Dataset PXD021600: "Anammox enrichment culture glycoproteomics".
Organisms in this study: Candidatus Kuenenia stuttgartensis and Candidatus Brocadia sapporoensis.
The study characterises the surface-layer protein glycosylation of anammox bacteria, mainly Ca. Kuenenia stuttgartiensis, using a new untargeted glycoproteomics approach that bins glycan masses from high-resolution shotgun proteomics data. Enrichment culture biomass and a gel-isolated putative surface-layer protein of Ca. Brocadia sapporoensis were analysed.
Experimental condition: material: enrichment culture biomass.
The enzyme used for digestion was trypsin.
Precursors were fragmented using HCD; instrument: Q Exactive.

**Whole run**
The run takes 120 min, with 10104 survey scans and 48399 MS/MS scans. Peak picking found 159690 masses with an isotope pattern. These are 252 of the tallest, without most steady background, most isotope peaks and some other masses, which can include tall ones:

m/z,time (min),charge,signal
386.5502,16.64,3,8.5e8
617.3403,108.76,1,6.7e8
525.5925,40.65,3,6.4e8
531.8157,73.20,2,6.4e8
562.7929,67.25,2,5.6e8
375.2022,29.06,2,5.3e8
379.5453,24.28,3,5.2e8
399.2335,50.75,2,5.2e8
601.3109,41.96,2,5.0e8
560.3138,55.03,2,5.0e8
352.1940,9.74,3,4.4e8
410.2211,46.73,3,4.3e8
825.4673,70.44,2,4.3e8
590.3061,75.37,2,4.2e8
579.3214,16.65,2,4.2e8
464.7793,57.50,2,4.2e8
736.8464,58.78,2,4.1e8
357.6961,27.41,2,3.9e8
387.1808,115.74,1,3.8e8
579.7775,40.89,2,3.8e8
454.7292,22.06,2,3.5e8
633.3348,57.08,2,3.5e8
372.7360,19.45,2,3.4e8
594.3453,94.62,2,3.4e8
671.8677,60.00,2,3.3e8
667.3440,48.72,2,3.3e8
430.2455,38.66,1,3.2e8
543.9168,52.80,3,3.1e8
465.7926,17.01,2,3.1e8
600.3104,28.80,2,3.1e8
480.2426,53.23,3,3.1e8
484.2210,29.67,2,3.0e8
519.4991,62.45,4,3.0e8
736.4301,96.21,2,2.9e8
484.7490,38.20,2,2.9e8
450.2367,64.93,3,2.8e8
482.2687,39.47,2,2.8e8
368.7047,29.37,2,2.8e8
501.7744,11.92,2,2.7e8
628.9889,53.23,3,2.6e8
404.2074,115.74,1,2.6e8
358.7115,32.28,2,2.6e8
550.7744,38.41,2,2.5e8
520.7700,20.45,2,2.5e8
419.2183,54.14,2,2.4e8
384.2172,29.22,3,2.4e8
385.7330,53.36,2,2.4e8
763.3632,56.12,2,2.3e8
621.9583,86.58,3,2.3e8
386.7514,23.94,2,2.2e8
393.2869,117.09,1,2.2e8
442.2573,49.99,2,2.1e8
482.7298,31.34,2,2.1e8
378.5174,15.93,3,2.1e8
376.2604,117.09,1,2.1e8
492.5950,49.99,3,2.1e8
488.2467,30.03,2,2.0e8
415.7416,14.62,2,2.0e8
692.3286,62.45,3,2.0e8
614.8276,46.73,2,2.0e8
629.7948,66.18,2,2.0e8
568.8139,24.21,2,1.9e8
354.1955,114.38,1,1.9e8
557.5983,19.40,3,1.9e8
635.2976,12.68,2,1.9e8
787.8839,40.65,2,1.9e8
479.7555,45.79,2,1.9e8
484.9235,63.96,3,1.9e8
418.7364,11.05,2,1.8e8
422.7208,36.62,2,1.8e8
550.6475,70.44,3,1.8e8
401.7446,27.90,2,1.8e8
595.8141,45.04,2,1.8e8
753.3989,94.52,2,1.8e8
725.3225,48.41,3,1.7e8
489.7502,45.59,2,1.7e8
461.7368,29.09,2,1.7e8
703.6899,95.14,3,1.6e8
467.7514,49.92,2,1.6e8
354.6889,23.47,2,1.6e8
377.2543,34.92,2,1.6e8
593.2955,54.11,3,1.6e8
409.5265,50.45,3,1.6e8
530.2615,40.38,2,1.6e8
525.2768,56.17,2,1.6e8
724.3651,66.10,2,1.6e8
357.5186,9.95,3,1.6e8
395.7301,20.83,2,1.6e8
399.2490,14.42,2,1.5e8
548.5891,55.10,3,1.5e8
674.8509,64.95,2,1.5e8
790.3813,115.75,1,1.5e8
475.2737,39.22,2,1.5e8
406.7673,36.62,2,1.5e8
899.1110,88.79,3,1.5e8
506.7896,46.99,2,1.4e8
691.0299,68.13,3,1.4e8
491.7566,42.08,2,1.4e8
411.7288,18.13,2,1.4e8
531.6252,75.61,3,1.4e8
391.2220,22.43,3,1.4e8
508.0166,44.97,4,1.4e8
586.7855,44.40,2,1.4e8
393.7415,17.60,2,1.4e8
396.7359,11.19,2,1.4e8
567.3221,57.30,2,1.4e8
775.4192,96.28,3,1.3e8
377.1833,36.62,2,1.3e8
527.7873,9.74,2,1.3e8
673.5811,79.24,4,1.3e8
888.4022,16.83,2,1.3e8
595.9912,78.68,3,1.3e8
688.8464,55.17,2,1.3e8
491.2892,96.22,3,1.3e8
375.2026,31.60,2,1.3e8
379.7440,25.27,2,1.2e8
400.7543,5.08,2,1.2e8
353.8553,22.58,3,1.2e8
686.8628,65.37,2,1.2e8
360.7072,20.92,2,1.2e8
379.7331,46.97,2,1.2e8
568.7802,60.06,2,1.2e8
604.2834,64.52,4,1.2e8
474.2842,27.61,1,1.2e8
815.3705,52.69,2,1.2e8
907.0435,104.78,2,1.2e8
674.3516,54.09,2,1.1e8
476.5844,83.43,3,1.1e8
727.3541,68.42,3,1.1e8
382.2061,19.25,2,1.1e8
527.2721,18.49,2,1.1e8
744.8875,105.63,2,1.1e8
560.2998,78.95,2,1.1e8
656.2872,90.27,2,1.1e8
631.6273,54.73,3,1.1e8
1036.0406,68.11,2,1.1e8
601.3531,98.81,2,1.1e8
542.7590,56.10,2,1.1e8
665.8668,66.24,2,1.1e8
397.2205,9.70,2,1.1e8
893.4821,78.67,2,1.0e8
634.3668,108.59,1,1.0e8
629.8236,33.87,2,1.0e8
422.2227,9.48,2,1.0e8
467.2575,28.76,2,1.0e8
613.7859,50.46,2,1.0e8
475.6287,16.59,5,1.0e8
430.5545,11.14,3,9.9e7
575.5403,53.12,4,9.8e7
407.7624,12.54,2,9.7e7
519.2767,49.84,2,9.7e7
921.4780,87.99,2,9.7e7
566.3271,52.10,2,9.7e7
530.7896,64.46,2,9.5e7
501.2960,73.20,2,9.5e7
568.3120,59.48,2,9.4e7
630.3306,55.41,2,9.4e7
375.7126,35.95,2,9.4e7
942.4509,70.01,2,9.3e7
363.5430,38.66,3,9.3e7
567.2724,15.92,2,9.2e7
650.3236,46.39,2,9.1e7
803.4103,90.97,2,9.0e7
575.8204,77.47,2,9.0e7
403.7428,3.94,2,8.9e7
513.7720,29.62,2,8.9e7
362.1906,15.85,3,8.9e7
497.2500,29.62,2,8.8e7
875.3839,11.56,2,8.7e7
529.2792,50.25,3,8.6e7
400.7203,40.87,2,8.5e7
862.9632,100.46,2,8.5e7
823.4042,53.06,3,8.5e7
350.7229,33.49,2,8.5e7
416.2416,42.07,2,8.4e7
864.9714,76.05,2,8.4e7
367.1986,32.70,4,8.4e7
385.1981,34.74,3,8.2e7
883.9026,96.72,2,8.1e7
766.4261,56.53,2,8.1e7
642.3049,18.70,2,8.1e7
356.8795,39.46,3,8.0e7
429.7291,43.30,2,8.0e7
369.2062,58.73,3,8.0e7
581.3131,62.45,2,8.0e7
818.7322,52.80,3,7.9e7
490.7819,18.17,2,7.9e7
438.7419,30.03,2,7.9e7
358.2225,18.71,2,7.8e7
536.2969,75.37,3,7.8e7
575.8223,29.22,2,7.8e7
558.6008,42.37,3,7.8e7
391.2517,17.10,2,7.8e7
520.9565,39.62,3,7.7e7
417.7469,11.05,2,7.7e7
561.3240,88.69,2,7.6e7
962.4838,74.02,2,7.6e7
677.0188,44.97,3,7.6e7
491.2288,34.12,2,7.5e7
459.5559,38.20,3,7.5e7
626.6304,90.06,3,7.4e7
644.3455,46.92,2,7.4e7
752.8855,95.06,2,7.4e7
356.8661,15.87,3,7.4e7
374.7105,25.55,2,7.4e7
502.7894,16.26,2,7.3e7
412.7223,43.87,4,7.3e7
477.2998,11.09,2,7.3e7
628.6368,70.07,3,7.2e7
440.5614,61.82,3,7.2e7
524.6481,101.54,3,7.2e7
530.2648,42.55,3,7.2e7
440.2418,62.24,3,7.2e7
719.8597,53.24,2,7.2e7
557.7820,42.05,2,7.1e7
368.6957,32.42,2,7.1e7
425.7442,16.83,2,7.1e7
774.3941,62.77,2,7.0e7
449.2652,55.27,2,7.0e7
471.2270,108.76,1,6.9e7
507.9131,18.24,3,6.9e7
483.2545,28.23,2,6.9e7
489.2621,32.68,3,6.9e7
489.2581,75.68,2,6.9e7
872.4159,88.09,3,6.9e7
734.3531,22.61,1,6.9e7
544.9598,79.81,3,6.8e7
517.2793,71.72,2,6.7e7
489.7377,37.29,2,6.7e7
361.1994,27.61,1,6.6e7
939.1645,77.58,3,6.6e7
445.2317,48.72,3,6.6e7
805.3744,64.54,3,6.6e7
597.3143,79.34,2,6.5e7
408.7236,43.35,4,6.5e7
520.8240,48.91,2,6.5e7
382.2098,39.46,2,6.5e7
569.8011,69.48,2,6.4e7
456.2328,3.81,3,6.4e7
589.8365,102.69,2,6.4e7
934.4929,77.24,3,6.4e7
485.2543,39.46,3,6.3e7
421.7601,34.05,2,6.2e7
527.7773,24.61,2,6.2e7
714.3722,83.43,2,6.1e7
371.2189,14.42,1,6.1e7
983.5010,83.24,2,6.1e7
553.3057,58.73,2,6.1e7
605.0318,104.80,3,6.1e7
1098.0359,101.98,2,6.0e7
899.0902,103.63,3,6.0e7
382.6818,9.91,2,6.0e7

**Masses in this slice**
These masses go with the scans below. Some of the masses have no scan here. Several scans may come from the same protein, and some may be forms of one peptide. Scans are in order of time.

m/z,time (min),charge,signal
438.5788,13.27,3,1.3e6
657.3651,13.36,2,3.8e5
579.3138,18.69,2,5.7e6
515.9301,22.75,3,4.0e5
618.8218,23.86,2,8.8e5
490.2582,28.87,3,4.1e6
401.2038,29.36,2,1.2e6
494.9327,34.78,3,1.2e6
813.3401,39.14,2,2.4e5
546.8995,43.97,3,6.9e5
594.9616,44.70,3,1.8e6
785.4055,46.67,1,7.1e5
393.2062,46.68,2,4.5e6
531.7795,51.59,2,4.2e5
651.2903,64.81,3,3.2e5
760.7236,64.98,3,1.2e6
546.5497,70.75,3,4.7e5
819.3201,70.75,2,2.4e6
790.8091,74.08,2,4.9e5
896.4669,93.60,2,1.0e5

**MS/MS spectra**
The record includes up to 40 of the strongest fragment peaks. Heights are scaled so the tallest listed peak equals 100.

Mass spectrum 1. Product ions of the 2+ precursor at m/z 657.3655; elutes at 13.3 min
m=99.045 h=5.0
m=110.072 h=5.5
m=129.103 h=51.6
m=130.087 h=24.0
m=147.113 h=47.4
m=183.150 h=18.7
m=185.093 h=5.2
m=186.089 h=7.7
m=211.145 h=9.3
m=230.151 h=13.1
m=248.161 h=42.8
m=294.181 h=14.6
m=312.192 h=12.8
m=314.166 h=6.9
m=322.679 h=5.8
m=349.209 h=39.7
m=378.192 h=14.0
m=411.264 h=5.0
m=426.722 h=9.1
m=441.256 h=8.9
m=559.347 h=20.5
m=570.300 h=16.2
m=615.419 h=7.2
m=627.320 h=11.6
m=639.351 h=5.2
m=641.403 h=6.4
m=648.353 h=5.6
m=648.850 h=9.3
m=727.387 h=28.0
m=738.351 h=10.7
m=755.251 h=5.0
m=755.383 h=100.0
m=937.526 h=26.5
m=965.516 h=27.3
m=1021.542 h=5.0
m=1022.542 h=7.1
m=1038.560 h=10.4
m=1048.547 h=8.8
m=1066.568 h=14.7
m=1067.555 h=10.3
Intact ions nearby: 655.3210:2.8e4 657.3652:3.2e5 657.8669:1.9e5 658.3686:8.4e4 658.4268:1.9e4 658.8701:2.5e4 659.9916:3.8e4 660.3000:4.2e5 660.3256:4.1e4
Best match: RVGQEGQPLTTK, probability 99%
What each peak is: 129.103 -> y1-H2O; 130.087 -> y1-NH3; 147.113 -> y1; 183.150 -> internal PL-CO; 186.089 -> internal GQ; 211.145 -> internal PL; 230.151 -> y2-H2O; 248.161 -> y2; 294.181 -> internal PLT-H2O; 312.192 -> internal PLT; 314.166 -> b6^2+; 349.209 -> y3; 378.192 -> b7^2+; 426.722 -> b8^2+; 441.256 -> b4; 559.347 -> y5; 570.300 -> b5; 627.320 -> b6; 648.353 -> prec-H2O^2+; 648.850 -> prec-NH3^2+; 727.387 -> a7; 738.351 -> b7-NH3; 755.383 -> b7; 937.526 -> a9; 965.516 -> b9; 1048.547 -> b10-H2O; 1066.568 -> b10

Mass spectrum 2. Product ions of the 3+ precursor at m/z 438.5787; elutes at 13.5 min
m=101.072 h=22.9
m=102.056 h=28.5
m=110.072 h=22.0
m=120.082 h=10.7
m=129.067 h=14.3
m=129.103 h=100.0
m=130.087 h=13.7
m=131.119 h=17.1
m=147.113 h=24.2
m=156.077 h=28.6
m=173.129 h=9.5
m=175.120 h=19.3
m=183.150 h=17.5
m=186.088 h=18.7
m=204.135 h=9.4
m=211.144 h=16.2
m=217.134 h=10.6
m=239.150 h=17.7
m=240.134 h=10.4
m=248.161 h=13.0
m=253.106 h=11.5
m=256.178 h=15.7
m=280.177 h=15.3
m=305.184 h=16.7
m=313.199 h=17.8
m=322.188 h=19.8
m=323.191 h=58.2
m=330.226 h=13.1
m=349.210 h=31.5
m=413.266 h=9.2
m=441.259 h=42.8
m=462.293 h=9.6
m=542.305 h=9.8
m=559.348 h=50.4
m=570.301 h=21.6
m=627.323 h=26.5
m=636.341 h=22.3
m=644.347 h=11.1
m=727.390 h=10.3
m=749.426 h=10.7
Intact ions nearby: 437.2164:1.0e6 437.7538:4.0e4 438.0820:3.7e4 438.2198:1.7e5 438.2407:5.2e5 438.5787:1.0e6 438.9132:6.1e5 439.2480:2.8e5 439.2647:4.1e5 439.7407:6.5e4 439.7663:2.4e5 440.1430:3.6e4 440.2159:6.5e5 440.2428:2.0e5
The same neutral mass as scan 1, at another charge and at about the same time. The peaks in common include that scan's b4, b5, b6, y1, y2, y3 and y5.
Best match: RVGQEGQPLTTK, probability 99%
What each peak is: 101.072 -> immonium Q; 102.056 -> immonium E; 129.103 -> y1-H2O; 130.087 -> y1-NH3; 147.113 -> y1; 239.150 -> b2-NH3; 248.161 -> y2; 256.178 -> b2; 280.177 -> y5^2+; 313.199 -> b3; 349.210 -> y3; 413.266 -> a4; 441.259 -> b4; 462.293 -> y4; 542.305 -> a5; 559.348 -> y5; 570.301 -> b5; 627.323 -> b6

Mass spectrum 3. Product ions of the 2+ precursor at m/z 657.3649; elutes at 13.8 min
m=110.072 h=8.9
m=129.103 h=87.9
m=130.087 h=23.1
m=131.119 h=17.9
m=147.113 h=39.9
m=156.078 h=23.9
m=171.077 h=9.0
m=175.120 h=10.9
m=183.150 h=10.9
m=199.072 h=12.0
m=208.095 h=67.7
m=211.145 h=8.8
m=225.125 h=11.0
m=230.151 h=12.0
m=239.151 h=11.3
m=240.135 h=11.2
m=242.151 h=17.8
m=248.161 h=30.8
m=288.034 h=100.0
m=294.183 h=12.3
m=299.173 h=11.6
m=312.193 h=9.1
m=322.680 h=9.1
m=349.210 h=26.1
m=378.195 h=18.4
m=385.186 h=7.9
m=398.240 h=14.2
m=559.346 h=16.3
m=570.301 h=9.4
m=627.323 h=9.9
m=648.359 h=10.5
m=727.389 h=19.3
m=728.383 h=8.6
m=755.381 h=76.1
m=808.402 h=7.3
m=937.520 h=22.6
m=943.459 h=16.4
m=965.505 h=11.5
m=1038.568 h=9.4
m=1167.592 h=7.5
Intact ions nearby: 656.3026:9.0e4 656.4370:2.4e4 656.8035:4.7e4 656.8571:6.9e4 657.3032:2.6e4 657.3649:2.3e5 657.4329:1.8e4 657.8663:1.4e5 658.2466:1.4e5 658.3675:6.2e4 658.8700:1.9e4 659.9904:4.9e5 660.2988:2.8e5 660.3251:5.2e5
The same neutral mass as scan 2, in a different charge state and at about the same time. Recurring here: that scan's b5, b6, y1, y2, y3 and y5.
Best match: RVGQEGQPLTTK, probability 99%
What each peak is: 129.103 -> y1-H2O; 130.087 -> y1-NH3; 147.113 -> y1; 230.151 -> y2-H2O; 239.151 -> b2-NH3; 248.161 -> y2; 294.183 -> internal PLT-H2O; 312.193 -> internal PLT; 349.210 -> y3; 378.195 -> b7^2+; 559.346 -> y5; 570.301 -> b5; 627.323 -> b6; 648.359 -> prec-H2O^2+; 727.389 -> a7; 755.381 -> b7

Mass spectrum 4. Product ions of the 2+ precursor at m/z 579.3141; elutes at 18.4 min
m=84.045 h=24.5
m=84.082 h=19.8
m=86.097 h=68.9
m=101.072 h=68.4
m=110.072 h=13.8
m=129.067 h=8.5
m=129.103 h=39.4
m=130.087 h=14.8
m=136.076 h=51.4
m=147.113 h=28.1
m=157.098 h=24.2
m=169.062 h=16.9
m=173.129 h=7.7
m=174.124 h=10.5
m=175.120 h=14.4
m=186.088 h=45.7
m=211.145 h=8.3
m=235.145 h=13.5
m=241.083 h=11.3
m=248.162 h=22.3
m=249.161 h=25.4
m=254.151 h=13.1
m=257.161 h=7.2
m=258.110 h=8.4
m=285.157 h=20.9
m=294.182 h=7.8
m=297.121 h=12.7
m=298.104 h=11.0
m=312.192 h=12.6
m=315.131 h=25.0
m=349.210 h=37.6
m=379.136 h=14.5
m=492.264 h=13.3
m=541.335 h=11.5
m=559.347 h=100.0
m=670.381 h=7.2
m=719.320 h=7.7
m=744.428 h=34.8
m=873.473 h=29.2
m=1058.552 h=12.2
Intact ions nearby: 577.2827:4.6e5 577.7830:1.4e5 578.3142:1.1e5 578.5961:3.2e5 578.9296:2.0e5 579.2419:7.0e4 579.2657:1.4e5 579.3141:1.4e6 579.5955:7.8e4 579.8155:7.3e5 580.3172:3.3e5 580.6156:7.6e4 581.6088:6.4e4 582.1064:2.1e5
Relative to scan 2, the neutral mass is about 156.10 Da lighter. Recurring here: scan 2's y1, y2, y3 and y5. Moved by the same mass: scan 2's b3 to 157.098 (b2 here), b4 to 285.157 (b3 here).
Best match: VGQEGQPLTTK, probability 99%
What each peak is: 84.045 -> immonium E-H2O; 84.082 -> immonium K-NH3; 86.097 -> immonium L/I; 101.072 -> immonium Q; 129.103 -> a2; 130.087 -> y1-NH3; 147.113 -> y1; 157.098 -> b2; 186.088 -> internal GQ; 211.145 -> internal PL; 248.162 -> y2; 257.161 -> a3; 258.110 -> internal QE; 285.157 -> b3; 294.182 -> internal PLT-H2O; 297.121 -> internal GQE-H2O; 312.192 -> internal PLT; 315.131 -> internal GQE; 349.210 -> y3; 492.264 -> y9-H2O^2+; 541.335 -> y5-H2O; 559.347 -> y5; 670.381 -> y6-NH3; 744.428 -> y7; 873.473 -> y8; 1058.552 -> y10

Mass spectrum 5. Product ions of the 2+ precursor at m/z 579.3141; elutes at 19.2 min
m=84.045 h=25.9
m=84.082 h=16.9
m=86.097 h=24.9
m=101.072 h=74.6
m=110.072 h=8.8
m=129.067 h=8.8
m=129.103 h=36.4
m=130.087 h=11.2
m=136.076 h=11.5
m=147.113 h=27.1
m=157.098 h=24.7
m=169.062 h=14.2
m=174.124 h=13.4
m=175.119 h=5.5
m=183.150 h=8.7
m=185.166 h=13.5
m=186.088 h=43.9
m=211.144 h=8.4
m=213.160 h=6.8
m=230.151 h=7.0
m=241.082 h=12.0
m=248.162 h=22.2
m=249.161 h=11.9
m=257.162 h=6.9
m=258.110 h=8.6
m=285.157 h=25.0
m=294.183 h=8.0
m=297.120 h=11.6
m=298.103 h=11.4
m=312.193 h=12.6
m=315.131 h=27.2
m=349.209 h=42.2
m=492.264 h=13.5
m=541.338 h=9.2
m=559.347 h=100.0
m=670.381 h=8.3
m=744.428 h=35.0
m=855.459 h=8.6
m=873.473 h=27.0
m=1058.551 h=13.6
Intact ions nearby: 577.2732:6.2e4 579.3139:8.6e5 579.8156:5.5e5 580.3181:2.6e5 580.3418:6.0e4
Same precursor as scan 4. The peaks in common include that scan's b3, y1, y2, y3, y5, y7, y8 and y10.
Best match: VGQEGQPLTTK, probability 99%
What each peak is: 84.045 -> immonium E-H2O; 84.082 -> immonium K-NH3; 86.097 -> immonium L/I; 101.072 -> immonium Q; 129.103 -> a2; 130.087 -> y1-NH3; 147.113 -> y1; 157.098 -> b2; 183.150 -> internal PL-CO; 186.088 -> internal GQ; 211.144 -> internal PL; 230.151 -> y2-H2O; 248.162 -> y2; 257.162 -> a3; 258.110 -> internal QE; 285.157 -> b3; 294.183 -> internal PLT-H2O; 297.120 -> internal GQE-H2O; 312.193 -> internal PLT; 315.131 -> internal GQE; 349.209 -> y3; 492.264 -> y9-H2O^2+; 541.338 -> y5-H2O; 559.347 -> y5; 670.381 -> y6-NH3; 744.428 -> y7; 855.459 -> y8-H2O; 873.473 -> y8; 1058.551 -> y10

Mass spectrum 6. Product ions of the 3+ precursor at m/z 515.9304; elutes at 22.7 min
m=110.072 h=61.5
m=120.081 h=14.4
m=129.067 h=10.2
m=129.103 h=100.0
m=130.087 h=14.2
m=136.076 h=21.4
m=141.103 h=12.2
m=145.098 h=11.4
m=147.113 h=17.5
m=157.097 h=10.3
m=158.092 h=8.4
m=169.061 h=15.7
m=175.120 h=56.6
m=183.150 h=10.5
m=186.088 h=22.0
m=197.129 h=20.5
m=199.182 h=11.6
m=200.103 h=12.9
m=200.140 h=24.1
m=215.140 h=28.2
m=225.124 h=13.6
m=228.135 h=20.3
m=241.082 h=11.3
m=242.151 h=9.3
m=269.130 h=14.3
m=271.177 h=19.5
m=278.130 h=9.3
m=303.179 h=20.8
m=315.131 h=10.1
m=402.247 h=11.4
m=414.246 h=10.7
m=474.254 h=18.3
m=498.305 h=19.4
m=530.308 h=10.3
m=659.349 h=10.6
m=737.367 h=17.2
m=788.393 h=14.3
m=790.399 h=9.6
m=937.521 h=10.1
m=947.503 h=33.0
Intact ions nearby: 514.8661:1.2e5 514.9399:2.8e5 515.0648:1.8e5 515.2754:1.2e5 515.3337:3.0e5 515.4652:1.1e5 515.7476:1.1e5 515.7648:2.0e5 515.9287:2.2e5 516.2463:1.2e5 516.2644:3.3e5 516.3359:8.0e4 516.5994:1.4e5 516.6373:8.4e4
Compared with scan 4, the neutral mass is about 388.16 Da heavier. Shared peaks include that scan's b2. Shifted by that mass: scan 4's y3 to 737.367 (y6 here), y5 to 947.503 (y8 here).
Best match: VGQEGQPLTTKECR, probability 80%
What each peak is: 129.103 -> a2; 157.097 -> b2; 158.092 -> y1-NH3; 175.120 -> y1; 278.130 -> y2; 315.131 -> internal GQE; 474.254 -> y8^2+; 737.367 -> y6; 947.503 -> y8

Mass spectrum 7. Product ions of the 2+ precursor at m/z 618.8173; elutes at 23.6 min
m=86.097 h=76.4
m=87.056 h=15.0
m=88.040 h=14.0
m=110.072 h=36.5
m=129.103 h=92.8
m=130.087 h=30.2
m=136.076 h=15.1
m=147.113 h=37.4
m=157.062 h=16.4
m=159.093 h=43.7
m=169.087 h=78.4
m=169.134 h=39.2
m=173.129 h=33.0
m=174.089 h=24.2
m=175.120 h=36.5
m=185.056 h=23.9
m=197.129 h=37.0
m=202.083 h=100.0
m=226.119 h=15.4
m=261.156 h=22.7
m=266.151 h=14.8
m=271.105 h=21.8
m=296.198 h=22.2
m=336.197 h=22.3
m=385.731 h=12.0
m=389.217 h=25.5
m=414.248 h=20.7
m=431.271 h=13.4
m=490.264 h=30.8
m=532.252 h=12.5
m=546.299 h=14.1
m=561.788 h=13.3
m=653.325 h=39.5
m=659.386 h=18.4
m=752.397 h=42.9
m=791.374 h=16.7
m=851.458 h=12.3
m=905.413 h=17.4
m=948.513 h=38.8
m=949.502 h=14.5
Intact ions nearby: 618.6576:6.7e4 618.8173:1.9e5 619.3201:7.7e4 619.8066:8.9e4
Best match: NSSPVVYTGANK, probability 99%
What each peak is: 87.056 -> a1; 129.103 -> y1-H2O; 130.087 -> y1-NH3; 136.076 -> immonium Y; 147.113 -> y1; 169.134 -> internal PV-CO; 174.089 -> a2; 185.056 -> b2-NH3; 197.129 -> internal PV; 202.083 -> b2; 261.156 -> y2; 271.105 -> b3-H2O; 296.198 -> internal PVV; 389.217 -> y4; 490.264 -> y5; 561.788 -> y11^2+; 653.325 -> y6; 752.397 -> y7; 851.458 -> y8; 948.513 -> y9

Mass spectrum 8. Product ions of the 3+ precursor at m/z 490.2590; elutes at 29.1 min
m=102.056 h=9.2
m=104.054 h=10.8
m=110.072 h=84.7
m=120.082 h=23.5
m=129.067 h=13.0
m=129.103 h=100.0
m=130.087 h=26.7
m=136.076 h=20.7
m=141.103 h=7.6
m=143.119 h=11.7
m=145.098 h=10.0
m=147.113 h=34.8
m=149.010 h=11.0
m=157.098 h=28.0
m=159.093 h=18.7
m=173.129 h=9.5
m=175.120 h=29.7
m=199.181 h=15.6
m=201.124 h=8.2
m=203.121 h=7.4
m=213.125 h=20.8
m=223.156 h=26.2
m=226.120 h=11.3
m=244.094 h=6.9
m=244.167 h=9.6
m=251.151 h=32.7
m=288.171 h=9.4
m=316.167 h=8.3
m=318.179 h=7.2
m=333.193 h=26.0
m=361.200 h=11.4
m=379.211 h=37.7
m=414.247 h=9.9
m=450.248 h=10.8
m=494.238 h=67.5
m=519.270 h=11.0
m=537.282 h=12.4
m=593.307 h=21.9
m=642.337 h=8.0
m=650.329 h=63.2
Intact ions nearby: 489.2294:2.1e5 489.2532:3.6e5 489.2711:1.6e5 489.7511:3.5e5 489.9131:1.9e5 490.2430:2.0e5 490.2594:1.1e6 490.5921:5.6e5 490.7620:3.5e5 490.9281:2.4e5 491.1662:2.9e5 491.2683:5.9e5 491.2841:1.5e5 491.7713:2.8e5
Best match: HLQASINKEDWK, probability 99%
What each peak is: 102.056 -> immonium E; 110.072 -> immonium H; 129.103 -> y1-H2O; 130.087 -> y1-NH3; 147.113 -> y1; 159.093 -> immonium W; 223.156 -> a2; 251.151 -> b2; 316.167 -> y2-NH3; 333.193 -> y2; 361.200 -> b3-H2O; 379.211 -> b3; 450.248 -> b4; 519.270 -> b5-H2O; 537.282 -> b5

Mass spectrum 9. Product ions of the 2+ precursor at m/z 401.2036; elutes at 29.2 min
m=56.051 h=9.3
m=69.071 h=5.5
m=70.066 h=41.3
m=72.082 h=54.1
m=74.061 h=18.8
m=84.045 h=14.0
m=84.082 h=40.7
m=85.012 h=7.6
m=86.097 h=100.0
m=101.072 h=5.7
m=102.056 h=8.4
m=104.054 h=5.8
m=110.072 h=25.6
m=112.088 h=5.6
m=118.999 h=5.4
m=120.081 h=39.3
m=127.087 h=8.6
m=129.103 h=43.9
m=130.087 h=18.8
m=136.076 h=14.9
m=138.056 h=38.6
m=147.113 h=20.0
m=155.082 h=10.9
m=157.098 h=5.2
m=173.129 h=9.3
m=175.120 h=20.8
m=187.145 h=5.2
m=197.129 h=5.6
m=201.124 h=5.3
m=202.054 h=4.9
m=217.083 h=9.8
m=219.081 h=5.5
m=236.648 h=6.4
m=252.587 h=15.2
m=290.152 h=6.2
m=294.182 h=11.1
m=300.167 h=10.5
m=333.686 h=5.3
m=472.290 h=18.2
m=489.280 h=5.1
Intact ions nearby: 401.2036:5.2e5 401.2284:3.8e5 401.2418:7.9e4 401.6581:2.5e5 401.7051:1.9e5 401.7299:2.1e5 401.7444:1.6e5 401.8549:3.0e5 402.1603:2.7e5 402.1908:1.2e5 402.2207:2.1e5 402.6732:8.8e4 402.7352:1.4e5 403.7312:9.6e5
Best match: AM[Oxidation]AAFFK, probability 90%
What each peak is: 84.082 -> immonium K-NH3; 104.054 -> immonium M; 120.081 -> immonium F; 129.103 -> y1-H2O; 130.087 -> y1-NH3; 147.113 -> y1; 155.082 -> b2-CH4SO; 219.081 -> b2; 294.182 -> y2

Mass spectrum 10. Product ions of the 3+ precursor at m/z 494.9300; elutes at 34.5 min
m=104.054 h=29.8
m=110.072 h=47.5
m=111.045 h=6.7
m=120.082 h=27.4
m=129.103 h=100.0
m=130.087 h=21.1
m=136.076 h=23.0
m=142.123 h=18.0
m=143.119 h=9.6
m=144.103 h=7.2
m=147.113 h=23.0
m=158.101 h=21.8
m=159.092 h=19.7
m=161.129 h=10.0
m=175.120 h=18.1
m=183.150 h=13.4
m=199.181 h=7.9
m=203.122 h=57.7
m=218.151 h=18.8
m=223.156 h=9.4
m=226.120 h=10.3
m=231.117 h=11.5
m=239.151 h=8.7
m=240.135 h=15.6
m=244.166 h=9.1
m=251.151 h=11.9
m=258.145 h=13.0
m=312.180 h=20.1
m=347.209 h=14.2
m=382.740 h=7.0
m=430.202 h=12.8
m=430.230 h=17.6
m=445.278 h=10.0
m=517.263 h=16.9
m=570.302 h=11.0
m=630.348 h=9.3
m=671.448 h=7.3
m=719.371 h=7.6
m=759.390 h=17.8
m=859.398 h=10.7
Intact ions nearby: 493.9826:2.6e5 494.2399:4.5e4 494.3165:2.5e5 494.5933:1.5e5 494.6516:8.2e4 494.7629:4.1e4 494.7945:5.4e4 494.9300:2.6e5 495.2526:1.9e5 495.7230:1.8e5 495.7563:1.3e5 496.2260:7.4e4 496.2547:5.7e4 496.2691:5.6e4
Best match: HLQASINKE[Methyl]DWK, probability 15%; HLQASINKED[Methyl]WK, probability 5%; HLQASINK[Methyl]EDWK, probability 5%
The peaks do not settle the modification site.
What each peak is under the best match: 110.072 -> immonium H; 129.103 -> y1-H2O; 130.087 -> y1-NH3; 147.113 -> y1; 159.092 -> immonium W; 223.156 -> a2; 251.151 -> b2; 430.202 -> y3-H2O; 517.263 -> y8^2+; 719.371 -> y5

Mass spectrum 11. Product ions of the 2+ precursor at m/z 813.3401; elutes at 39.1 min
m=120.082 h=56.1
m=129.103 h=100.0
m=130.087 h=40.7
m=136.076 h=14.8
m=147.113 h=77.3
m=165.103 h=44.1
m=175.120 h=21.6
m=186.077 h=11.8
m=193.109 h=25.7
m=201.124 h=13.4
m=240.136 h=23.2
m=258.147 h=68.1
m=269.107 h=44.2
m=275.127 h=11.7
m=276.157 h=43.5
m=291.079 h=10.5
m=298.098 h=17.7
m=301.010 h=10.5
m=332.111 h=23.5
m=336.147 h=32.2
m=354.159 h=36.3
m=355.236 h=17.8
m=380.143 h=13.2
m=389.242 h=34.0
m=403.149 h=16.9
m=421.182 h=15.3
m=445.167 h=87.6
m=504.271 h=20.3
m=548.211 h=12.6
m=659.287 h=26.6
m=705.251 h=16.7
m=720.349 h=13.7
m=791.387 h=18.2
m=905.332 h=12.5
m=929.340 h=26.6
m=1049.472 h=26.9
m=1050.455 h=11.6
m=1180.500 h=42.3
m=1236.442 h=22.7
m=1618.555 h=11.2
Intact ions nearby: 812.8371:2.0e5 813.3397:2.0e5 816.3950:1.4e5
Best match: FC[Carbamidomethyl]HMEEASEDIEK isolated at M+1, probability 99%
What each peak is: 120.082 -> immonium F; 129.103 -> y1-H2O; 130.087 -> y1-NH3; 147.113 -> y1; 258.147 -> y2-H2O; 269.107 -> internal HM; 276.157 -> y2; 298.098 -> internal C[Carbamidomethyl]H; 332.111 -> internal SED; 389.242 -> y3; 403.149 -> internal ASED; 445.167 -> b3; 504.271 -> y4; 659.287 -> y11^2+; 705.251 -> b5; 720.349 -> y6; 791.387 -> y7; 905.332 -> b7; 1049.472 -> y9; 1180.500 -> y10; 1236.442 -> b10

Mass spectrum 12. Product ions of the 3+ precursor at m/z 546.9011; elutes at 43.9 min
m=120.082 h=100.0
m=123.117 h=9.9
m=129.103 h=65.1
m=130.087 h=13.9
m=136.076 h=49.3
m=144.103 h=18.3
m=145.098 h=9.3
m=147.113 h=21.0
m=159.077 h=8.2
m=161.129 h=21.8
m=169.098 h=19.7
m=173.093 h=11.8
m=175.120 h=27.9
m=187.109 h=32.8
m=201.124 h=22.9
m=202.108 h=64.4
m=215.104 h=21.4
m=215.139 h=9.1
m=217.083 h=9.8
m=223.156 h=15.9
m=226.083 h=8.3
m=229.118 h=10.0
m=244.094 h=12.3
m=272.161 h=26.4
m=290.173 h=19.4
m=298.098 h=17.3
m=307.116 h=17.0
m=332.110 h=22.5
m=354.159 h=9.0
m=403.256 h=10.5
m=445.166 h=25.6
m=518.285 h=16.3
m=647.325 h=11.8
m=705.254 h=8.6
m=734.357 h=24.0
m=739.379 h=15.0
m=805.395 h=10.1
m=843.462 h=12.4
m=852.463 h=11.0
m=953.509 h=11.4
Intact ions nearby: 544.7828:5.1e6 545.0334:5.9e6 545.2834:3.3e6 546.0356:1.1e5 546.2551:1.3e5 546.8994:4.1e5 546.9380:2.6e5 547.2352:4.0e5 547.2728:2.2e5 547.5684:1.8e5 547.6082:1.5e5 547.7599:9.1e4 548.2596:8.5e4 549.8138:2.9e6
Best match: FC[Carbamidomethyl]HMEEASEDIE[Methyl]K, probability 90%
What each peak is: 120.082 -> immonium F; 129.103 -> y1-H2O; 130.087 -> y1-NH3; 147.113 -> y1; 272.161 -> y2-H2O; 290.173 -> y2; 332.110 -> internal SED; 403.256 -> y3; 445.166 -> b3; 518.285 -> y4; 647.325 -> y5; 705.254 -> b5; 734.357 -> y6; 805.395 -> y7

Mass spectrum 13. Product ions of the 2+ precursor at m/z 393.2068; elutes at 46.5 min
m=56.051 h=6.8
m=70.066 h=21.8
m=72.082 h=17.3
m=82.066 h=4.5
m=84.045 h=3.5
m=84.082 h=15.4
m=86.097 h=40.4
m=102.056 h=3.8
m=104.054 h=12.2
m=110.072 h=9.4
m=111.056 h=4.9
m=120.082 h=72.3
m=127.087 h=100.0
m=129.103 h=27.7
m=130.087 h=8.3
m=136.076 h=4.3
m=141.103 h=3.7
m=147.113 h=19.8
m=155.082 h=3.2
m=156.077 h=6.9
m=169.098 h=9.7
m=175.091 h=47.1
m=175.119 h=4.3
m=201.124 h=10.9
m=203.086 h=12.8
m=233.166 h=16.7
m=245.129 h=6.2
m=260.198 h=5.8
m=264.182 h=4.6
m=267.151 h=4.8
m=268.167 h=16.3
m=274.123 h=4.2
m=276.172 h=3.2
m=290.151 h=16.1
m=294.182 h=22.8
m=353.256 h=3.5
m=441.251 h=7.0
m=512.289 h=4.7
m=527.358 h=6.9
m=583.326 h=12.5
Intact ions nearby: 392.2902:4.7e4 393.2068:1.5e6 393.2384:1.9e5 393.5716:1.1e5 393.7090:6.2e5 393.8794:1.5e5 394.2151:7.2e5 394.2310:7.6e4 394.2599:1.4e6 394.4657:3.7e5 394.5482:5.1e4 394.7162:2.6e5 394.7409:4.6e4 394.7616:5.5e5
Against scan 9, this peptide measures about 15.99 Da lighter. The peaks in common include that scan's y1 and y2. Shifted by that mass: scan 9's b2 to 203.086.
Best match: AMAAFFK, probability 99%
What each peak is: 84.082 -> immonium K-NH3; 104.054 -> immonium M; 120.082 -> immonium F; 129.103 -> y1-H2O; 130.087 -> y1-NH3; 147.113 -> y1; 175.091 -> a2; 203.086 -> b2; 274.123 -> b3; 276.172 -> y2-H2O; 290.151 -> internal AAF; 294.182 -> y2; 441.251 -> y3; 512.289 -> y4; 583.326 -> y5

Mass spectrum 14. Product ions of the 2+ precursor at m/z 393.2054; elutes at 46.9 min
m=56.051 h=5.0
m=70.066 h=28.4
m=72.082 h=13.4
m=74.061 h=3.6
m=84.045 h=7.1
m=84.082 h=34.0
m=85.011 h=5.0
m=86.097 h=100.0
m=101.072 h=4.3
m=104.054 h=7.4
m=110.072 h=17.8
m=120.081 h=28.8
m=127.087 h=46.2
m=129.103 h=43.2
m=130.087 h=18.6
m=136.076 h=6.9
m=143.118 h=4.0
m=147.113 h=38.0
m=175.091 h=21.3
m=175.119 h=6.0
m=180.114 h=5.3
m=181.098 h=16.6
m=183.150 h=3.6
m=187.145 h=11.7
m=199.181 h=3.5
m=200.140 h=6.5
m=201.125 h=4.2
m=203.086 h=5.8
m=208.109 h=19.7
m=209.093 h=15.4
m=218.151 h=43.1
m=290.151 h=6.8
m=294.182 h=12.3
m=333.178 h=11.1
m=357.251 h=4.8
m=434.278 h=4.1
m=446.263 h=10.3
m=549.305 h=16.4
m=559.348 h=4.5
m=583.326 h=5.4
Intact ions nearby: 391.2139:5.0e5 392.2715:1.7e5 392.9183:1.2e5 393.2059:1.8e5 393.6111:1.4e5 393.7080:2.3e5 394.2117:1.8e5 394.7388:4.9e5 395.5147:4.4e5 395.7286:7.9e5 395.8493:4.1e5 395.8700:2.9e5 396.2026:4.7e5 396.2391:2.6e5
The same precursor as scan 13 and at about the same time. Shared peaks include that scan's b2, y1, y2 and y5.
Best match: AMAAFFK, probability 95%
What each peak is: 84.082 -> immonium K-NH3; 104.054 -> immonium M; 120.081 -> immonium F; 129.103 -> y1-H2O; 130.087 -> y1-NH3; 147.113 -> y1; 175.091 -> a2; 203.086 -> b2; 290.151 -> internal AAF; 294.182 -> y2; 583.326 -> y5

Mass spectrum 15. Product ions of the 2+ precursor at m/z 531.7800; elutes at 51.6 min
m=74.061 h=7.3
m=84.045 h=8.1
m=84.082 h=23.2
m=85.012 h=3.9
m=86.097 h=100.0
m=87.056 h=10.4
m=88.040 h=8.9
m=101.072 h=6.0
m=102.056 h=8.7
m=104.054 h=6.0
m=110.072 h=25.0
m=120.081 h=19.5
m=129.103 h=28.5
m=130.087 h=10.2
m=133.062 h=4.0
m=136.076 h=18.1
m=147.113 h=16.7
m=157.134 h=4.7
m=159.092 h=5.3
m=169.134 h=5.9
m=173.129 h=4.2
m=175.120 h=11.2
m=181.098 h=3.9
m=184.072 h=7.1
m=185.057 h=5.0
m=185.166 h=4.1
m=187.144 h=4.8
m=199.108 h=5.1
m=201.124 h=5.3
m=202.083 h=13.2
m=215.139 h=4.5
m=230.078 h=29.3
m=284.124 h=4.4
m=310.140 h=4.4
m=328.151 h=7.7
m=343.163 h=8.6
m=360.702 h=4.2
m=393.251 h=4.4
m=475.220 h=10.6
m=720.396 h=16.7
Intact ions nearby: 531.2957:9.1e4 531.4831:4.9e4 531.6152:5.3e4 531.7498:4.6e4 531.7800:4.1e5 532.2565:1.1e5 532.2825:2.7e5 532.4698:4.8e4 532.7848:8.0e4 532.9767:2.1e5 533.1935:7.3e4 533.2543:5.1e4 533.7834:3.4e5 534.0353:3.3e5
Best match: NDLPTEFVK, probability 98%
What each peak is: 74.061 -> immonium T; 84.045 -> immonium E-H2O; 84.082 -> immonium K-NH3; 86.097 -> immonium L/I; 87.056 -> a1; 88.040 -> immonium D; 102.056 -> immonium E; 120.081 -> immonium F; 129.103 -> y1-H2O; 130.087 -> y1-NH3; 147.113 -> y1; 181.098 -> internal PT-H2O; 199.108 -> internal PT; 202.083 -> a2; 230.078 -> b2; 310.140 -> internal PTE-H2O; 328.151 -> internal PTE; 343.163 -> b3; 360.702 -> y6^2+; 393.251 -> y3; 475.220 -> internal PTEF; 720.396 -> y6

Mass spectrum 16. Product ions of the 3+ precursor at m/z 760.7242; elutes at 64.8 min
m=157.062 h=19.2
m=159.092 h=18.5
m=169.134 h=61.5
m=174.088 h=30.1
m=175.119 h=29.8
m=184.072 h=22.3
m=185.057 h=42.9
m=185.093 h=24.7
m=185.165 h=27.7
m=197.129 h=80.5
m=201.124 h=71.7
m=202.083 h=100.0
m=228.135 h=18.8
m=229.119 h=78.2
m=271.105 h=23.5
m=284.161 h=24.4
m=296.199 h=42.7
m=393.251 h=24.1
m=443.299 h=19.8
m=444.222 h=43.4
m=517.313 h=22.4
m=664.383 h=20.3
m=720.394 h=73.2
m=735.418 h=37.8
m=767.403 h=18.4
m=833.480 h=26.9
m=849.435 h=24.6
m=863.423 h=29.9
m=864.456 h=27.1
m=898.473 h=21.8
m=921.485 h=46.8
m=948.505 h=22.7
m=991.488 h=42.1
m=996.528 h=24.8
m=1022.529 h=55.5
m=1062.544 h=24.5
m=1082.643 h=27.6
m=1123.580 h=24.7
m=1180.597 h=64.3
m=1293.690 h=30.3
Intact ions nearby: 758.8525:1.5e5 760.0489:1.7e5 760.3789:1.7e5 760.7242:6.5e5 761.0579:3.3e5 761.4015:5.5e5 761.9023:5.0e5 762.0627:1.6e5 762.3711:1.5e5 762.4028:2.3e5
Best match: NSSPVVYTGANKNDLPTEFVK, probability 90%
What each peak is: 174.088 -> a2; 184.072 -> b2-H2O; 185.057 -> b2-NH3; 197.129 -> y3^2+; 202.083 -> b2; 271.105 -> b3-H2O; 284.161 -> internal SPV; 296.199 -> internal PVV; 393.251 -> y3; 720.394 -> y6; 767.403 -> y14^2+; 833.480 -> y7; 898.473 -> y16^2+; 948.505 -> y8; 996.528 -> y18^2+; 1062.544 -> y9
Probable second peptide in the scan: VELGTTGEAYLVNR, 2+, precursor 761.40. Ions: 175.119 -> y1; 229.119 -> b2; 664.383 -> y5; 735.418 -> y6; 864.456 -> y7; 921.485 -> y8; 1022.529 -> y9; 1123.580 -> y10; 1180.597 -> y11; 1293.690 -> y12

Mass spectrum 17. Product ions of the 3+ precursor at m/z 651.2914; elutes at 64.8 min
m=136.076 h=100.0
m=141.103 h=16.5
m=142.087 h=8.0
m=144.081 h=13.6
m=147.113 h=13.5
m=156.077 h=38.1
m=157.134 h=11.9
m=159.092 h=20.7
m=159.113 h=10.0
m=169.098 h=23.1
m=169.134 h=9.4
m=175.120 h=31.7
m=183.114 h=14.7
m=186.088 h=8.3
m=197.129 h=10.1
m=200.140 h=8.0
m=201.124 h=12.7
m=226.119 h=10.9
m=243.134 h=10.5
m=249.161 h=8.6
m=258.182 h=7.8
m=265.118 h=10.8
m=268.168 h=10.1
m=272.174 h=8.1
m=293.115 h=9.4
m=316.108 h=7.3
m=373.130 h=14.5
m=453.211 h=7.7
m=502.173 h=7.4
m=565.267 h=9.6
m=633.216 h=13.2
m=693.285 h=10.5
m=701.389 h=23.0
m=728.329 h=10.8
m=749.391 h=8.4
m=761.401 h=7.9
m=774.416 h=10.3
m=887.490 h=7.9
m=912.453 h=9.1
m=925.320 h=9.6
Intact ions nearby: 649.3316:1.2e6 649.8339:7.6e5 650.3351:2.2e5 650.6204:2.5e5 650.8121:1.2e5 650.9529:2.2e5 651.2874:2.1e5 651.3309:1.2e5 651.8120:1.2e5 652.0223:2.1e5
Best match: AIKESGYYIYEMEGC[Carbamidomethyl]H isolated at M+2, probability 98%
What each peak is: 136.076 -> immonium Y; 156.077 -> y1; 157.134 -> a2; 316.108 -> y2; 373.130 -> y3; 502.173 -> y4; 633.216 -> y5; 749.391 -> b7; 912.453 -> b8; 925.320 -> y7

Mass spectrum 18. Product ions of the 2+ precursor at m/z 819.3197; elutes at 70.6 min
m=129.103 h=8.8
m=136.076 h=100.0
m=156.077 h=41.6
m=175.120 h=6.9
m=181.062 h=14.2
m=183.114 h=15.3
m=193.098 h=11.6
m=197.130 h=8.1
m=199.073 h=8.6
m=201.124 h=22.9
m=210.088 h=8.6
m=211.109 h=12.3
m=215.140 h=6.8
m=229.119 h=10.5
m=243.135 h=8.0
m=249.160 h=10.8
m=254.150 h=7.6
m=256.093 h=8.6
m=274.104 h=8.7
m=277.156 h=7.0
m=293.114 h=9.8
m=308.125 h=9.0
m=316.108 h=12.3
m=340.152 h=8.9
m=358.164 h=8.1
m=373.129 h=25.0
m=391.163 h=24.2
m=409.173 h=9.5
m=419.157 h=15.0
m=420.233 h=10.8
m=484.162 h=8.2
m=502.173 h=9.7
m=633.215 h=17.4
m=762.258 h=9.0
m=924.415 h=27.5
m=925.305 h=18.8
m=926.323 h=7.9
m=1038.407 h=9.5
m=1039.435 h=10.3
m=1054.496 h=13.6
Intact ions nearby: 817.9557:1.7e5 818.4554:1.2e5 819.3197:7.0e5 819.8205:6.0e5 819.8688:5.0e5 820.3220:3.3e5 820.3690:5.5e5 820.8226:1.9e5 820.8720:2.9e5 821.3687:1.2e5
Best match: ESGYYIYEMEGC[Carbamidomethyl]H, probability 99%
What each peak is: 136.076 -> immonium Y; 156.077 -> y1; 199.073 -> b2-H2O; 249.160 -> internal YI-CO; 256.093 -> b3-H2O; 274.104 -> b3; 277.156 -> internal YI; 293.114 -> internal YE; 308.125 -> internal SGY; 316.108 -> y2; 373.129 -> y3; 419.157 -> b4-H2O; 484.162 -> y4-H2O; 502.173 -> y4; 633.215 -> y5; 762.258 -> y6; 1038.407 -> y8

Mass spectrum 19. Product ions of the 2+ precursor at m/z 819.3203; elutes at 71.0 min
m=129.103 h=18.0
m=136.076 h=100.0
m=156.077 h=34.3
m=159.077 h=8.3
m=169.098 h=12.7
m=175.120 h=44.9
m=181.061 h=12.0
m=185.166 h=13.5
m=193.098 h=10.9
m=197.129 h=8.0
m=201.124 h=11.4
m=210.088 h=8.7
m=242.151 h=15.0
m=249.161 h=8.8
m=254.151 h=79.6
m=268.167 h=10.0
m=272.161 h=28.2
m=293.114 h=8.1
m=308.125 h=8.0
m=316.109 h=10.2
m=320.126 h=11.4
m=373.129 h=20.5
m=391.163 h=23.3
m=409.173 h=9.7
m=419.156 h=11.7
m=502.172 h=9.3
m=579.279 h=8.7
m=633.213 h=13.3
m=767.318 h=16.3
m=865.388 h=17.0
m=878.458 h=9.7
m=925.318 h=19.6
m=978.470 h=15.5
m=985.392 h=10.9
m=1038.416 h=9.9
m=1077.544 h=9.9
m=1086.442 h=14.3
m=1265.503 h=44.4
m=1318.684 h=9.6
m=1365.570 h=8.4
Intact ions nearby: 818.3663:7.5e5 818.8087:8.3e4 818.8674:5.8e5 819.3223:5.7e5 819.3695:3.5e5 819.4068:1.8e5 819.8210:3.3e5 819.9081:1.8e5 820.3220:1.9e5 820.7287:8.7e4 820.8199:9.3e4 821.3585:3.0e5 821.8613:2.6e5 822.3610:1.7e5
Same precursor as scan 18 and at about the same time. Recurring here: that scan's y1, y2, y3, y4, y5 and y8.
Best match: ESGYYIYEMEGC[Carbamidomethyl]H, probability 99%
What each peak is: 136.076 -> immonium Y; 156.077 -> y1; 308.125 -> internal SGY; 316.109 -> y2; 373.129 -> y3; 419.156 -> b4-H2O; 502.172 -> y4; 633.213 -> y5; 925.318 -> y7; 1038.416 -> y8; 1265.503 -> b10

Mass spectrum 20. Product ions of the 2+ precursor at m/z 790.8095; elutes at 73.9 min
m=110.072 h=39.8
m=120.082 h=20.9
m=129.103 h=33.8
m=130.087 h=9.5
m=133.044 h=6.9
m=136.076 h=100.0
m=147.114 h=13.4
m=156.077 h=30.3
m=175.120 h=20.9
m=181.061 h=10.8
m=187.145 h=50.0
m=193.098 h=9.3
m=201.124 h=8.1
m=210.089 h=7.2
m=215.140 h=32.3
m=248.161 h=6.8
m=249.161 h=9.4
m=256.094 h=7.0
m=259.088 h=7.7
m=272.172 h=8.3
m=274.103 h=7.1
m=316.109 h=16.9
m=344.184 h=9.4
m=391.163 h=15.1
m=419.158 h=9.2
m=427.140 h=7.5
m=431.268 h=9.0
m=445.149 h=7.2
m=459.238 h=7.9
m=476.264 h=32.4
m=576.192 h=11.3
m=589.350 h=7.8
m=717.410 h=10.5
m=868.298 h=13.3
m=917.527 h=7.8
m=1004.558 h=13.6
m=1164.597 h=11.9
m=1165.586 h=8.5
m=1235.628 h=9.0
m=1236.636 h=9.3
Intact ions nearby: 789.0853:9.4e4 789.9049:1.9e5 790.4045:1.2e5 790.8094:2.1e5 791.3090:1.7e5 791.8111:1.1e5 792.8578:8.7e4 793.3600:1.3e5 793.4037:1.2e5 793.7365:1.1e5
Against scan 18, this peptide measures about 57.02 Da lighter. The peaks in common include that scan's b3 and y1. Moved by the same mass: that scan's y2 to 259.088, y3 to 316.109, y4 to 445.149, y5 to 576.192.
Best match: ESGYYIYEMEGCH, probability 99%
What each peak is: 110.072 -> immonium H; 136.076 -> immonium Y; 156.077 -> y1; 256.094 -> b3-H2O; 259.088 -> y2; 274.103 -> b3; 316.109 -> y3; 419.158 -> b4-H2O; 427.140 -> y4-H2O; 445.149 -> y4; 576.192 -> y5; 868.298 -> y7

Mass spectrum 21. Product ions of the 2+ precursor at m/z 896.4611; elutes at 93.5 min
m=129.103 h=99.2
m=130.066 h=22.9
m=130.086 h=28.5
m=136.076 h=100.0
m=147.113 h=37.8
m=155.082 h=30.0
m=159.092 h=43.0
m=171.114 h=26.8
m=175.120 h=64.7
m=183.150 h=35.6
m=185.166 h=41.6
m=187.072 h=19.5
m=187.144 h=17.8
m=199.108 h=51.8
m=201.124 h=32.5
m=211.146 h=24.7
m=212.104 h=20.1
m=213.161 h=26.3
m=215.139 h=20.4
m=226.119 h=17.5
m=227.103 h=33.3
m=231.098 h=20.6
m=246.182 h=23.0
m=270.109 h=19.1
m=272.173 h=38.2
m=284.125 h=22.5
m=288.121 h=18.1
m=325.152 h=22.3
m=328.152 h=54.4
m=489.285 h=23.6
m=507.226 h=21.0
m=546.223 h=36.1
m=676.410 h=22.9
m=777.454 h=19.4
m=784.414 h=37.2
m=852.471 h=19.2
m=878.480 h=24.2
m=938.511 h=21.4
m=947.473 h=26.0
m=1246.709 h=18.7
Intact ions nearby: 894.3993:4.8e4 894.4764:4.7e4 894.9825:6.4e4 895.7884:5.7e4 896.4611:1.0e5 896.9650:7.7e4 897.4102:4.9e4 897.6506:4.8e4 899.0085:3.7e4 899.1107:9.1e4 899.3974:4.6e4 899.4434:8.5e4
Best match: unidentified

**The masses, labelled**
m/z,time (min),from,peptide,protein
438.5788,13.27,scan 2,RVGQEGQPLTTK,DUF2024 domain-containing protein (Q1PV11)
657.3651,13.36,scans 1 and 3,RVGQEGQPLTTK,DUF2024 domain-containing protein (Q1PV11)
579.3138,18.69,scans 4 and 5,VGQEGQPLTTK,DUF2024 domain-containing protein (Q1PV11)
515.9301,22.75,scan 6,VGQEGQPLTTKECR (uncertain),"DUF2024 domain-containing protein (Q1PV11), if the peptide is right"
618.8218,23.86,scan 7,NSSPVVYTGANK,Putative cytochrome c (CII) (Q1PZB6)
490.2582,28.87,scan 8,HLQASINKEDWK,Putative cytochrome c (CII) (Q1PZB6)
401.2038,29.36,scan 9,AM[Oxidation]AAFFK,Putative cytochrome c (CII) (Q1PZB6)
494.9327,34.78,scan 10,HLQASINKE[Methyl]DWK (only a guess),"Putative cytochrome c (CII) (Q1PZB6), if the peptide is right"
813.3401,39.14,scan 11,FC[Carbamidomethyl]HMEEASEDIEK isolated at M+1,DUF2024 domain-containing protein (Q1PV11)
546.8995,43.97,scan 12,FC[Carbamidomethyl]HMEEASEDIE[Methyl]K,DUF2024 domain-containing protein (Q1PV11)
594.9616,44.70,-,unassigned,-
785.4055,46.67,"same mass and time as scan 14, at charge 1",AMAAFFK,Putative cytochrome c (CII) (Q1PZB6)
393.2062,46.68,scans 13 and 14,AMAAFFK,Putative cytochrome c (CII) (Q1PZB6)
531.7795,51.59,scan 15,NDLPTEFVK,Putative cytochrome c (CII) (Q1PZB6)
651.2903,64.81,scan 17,AIKESGYYIYEMEGC[Carbamidomethyl]H isolated at M+2,DUF2024 domain-containing protein (Q1PV11)
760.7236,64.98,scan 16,NSSPVVYTGANKNDLPTEFVK,Putative cytochrome c (CII) (Q1PZB6)
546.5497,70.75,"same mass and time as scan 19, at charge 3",ESGYYIYEMEGC[Carbamidomethyl]H,DUF2024 domain-containing protein (Q1PV11)
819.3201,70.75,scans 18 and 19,ESGYYIYEMEGC[Carbamidomethyl]H,DUF2024 domain-containing protein (Q1PV11)
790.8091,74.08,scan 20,ESGYYIYEMEGCH,DUF2024 domain-containing protein (Q1PV11)
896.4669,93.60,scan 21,unassigned,-

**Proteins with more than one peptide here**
- Scans 1, 2, 3, 4, 5, 11, 12, 17, 18, 19 and 20: 5 peptides of DUF2024 domain-containing protein (KsCSTR_01400, Q1PV11, Kuenenia stuttgartiensis). These scans cover residues 43-54 and 58-86 of its 86 residues. Scan 6 may belong here too.
- Scans 7, 8, 9, 13, 14, 15 and 16: 5 peptides of Putative cytochrome c (CII) (cyt_C2, Q1PZB6, Kuenenia stuttgartiensis). These scans cover residues 67-78, 89-109 and 133-139 of its 162 residues. Scan 10 may belong here too.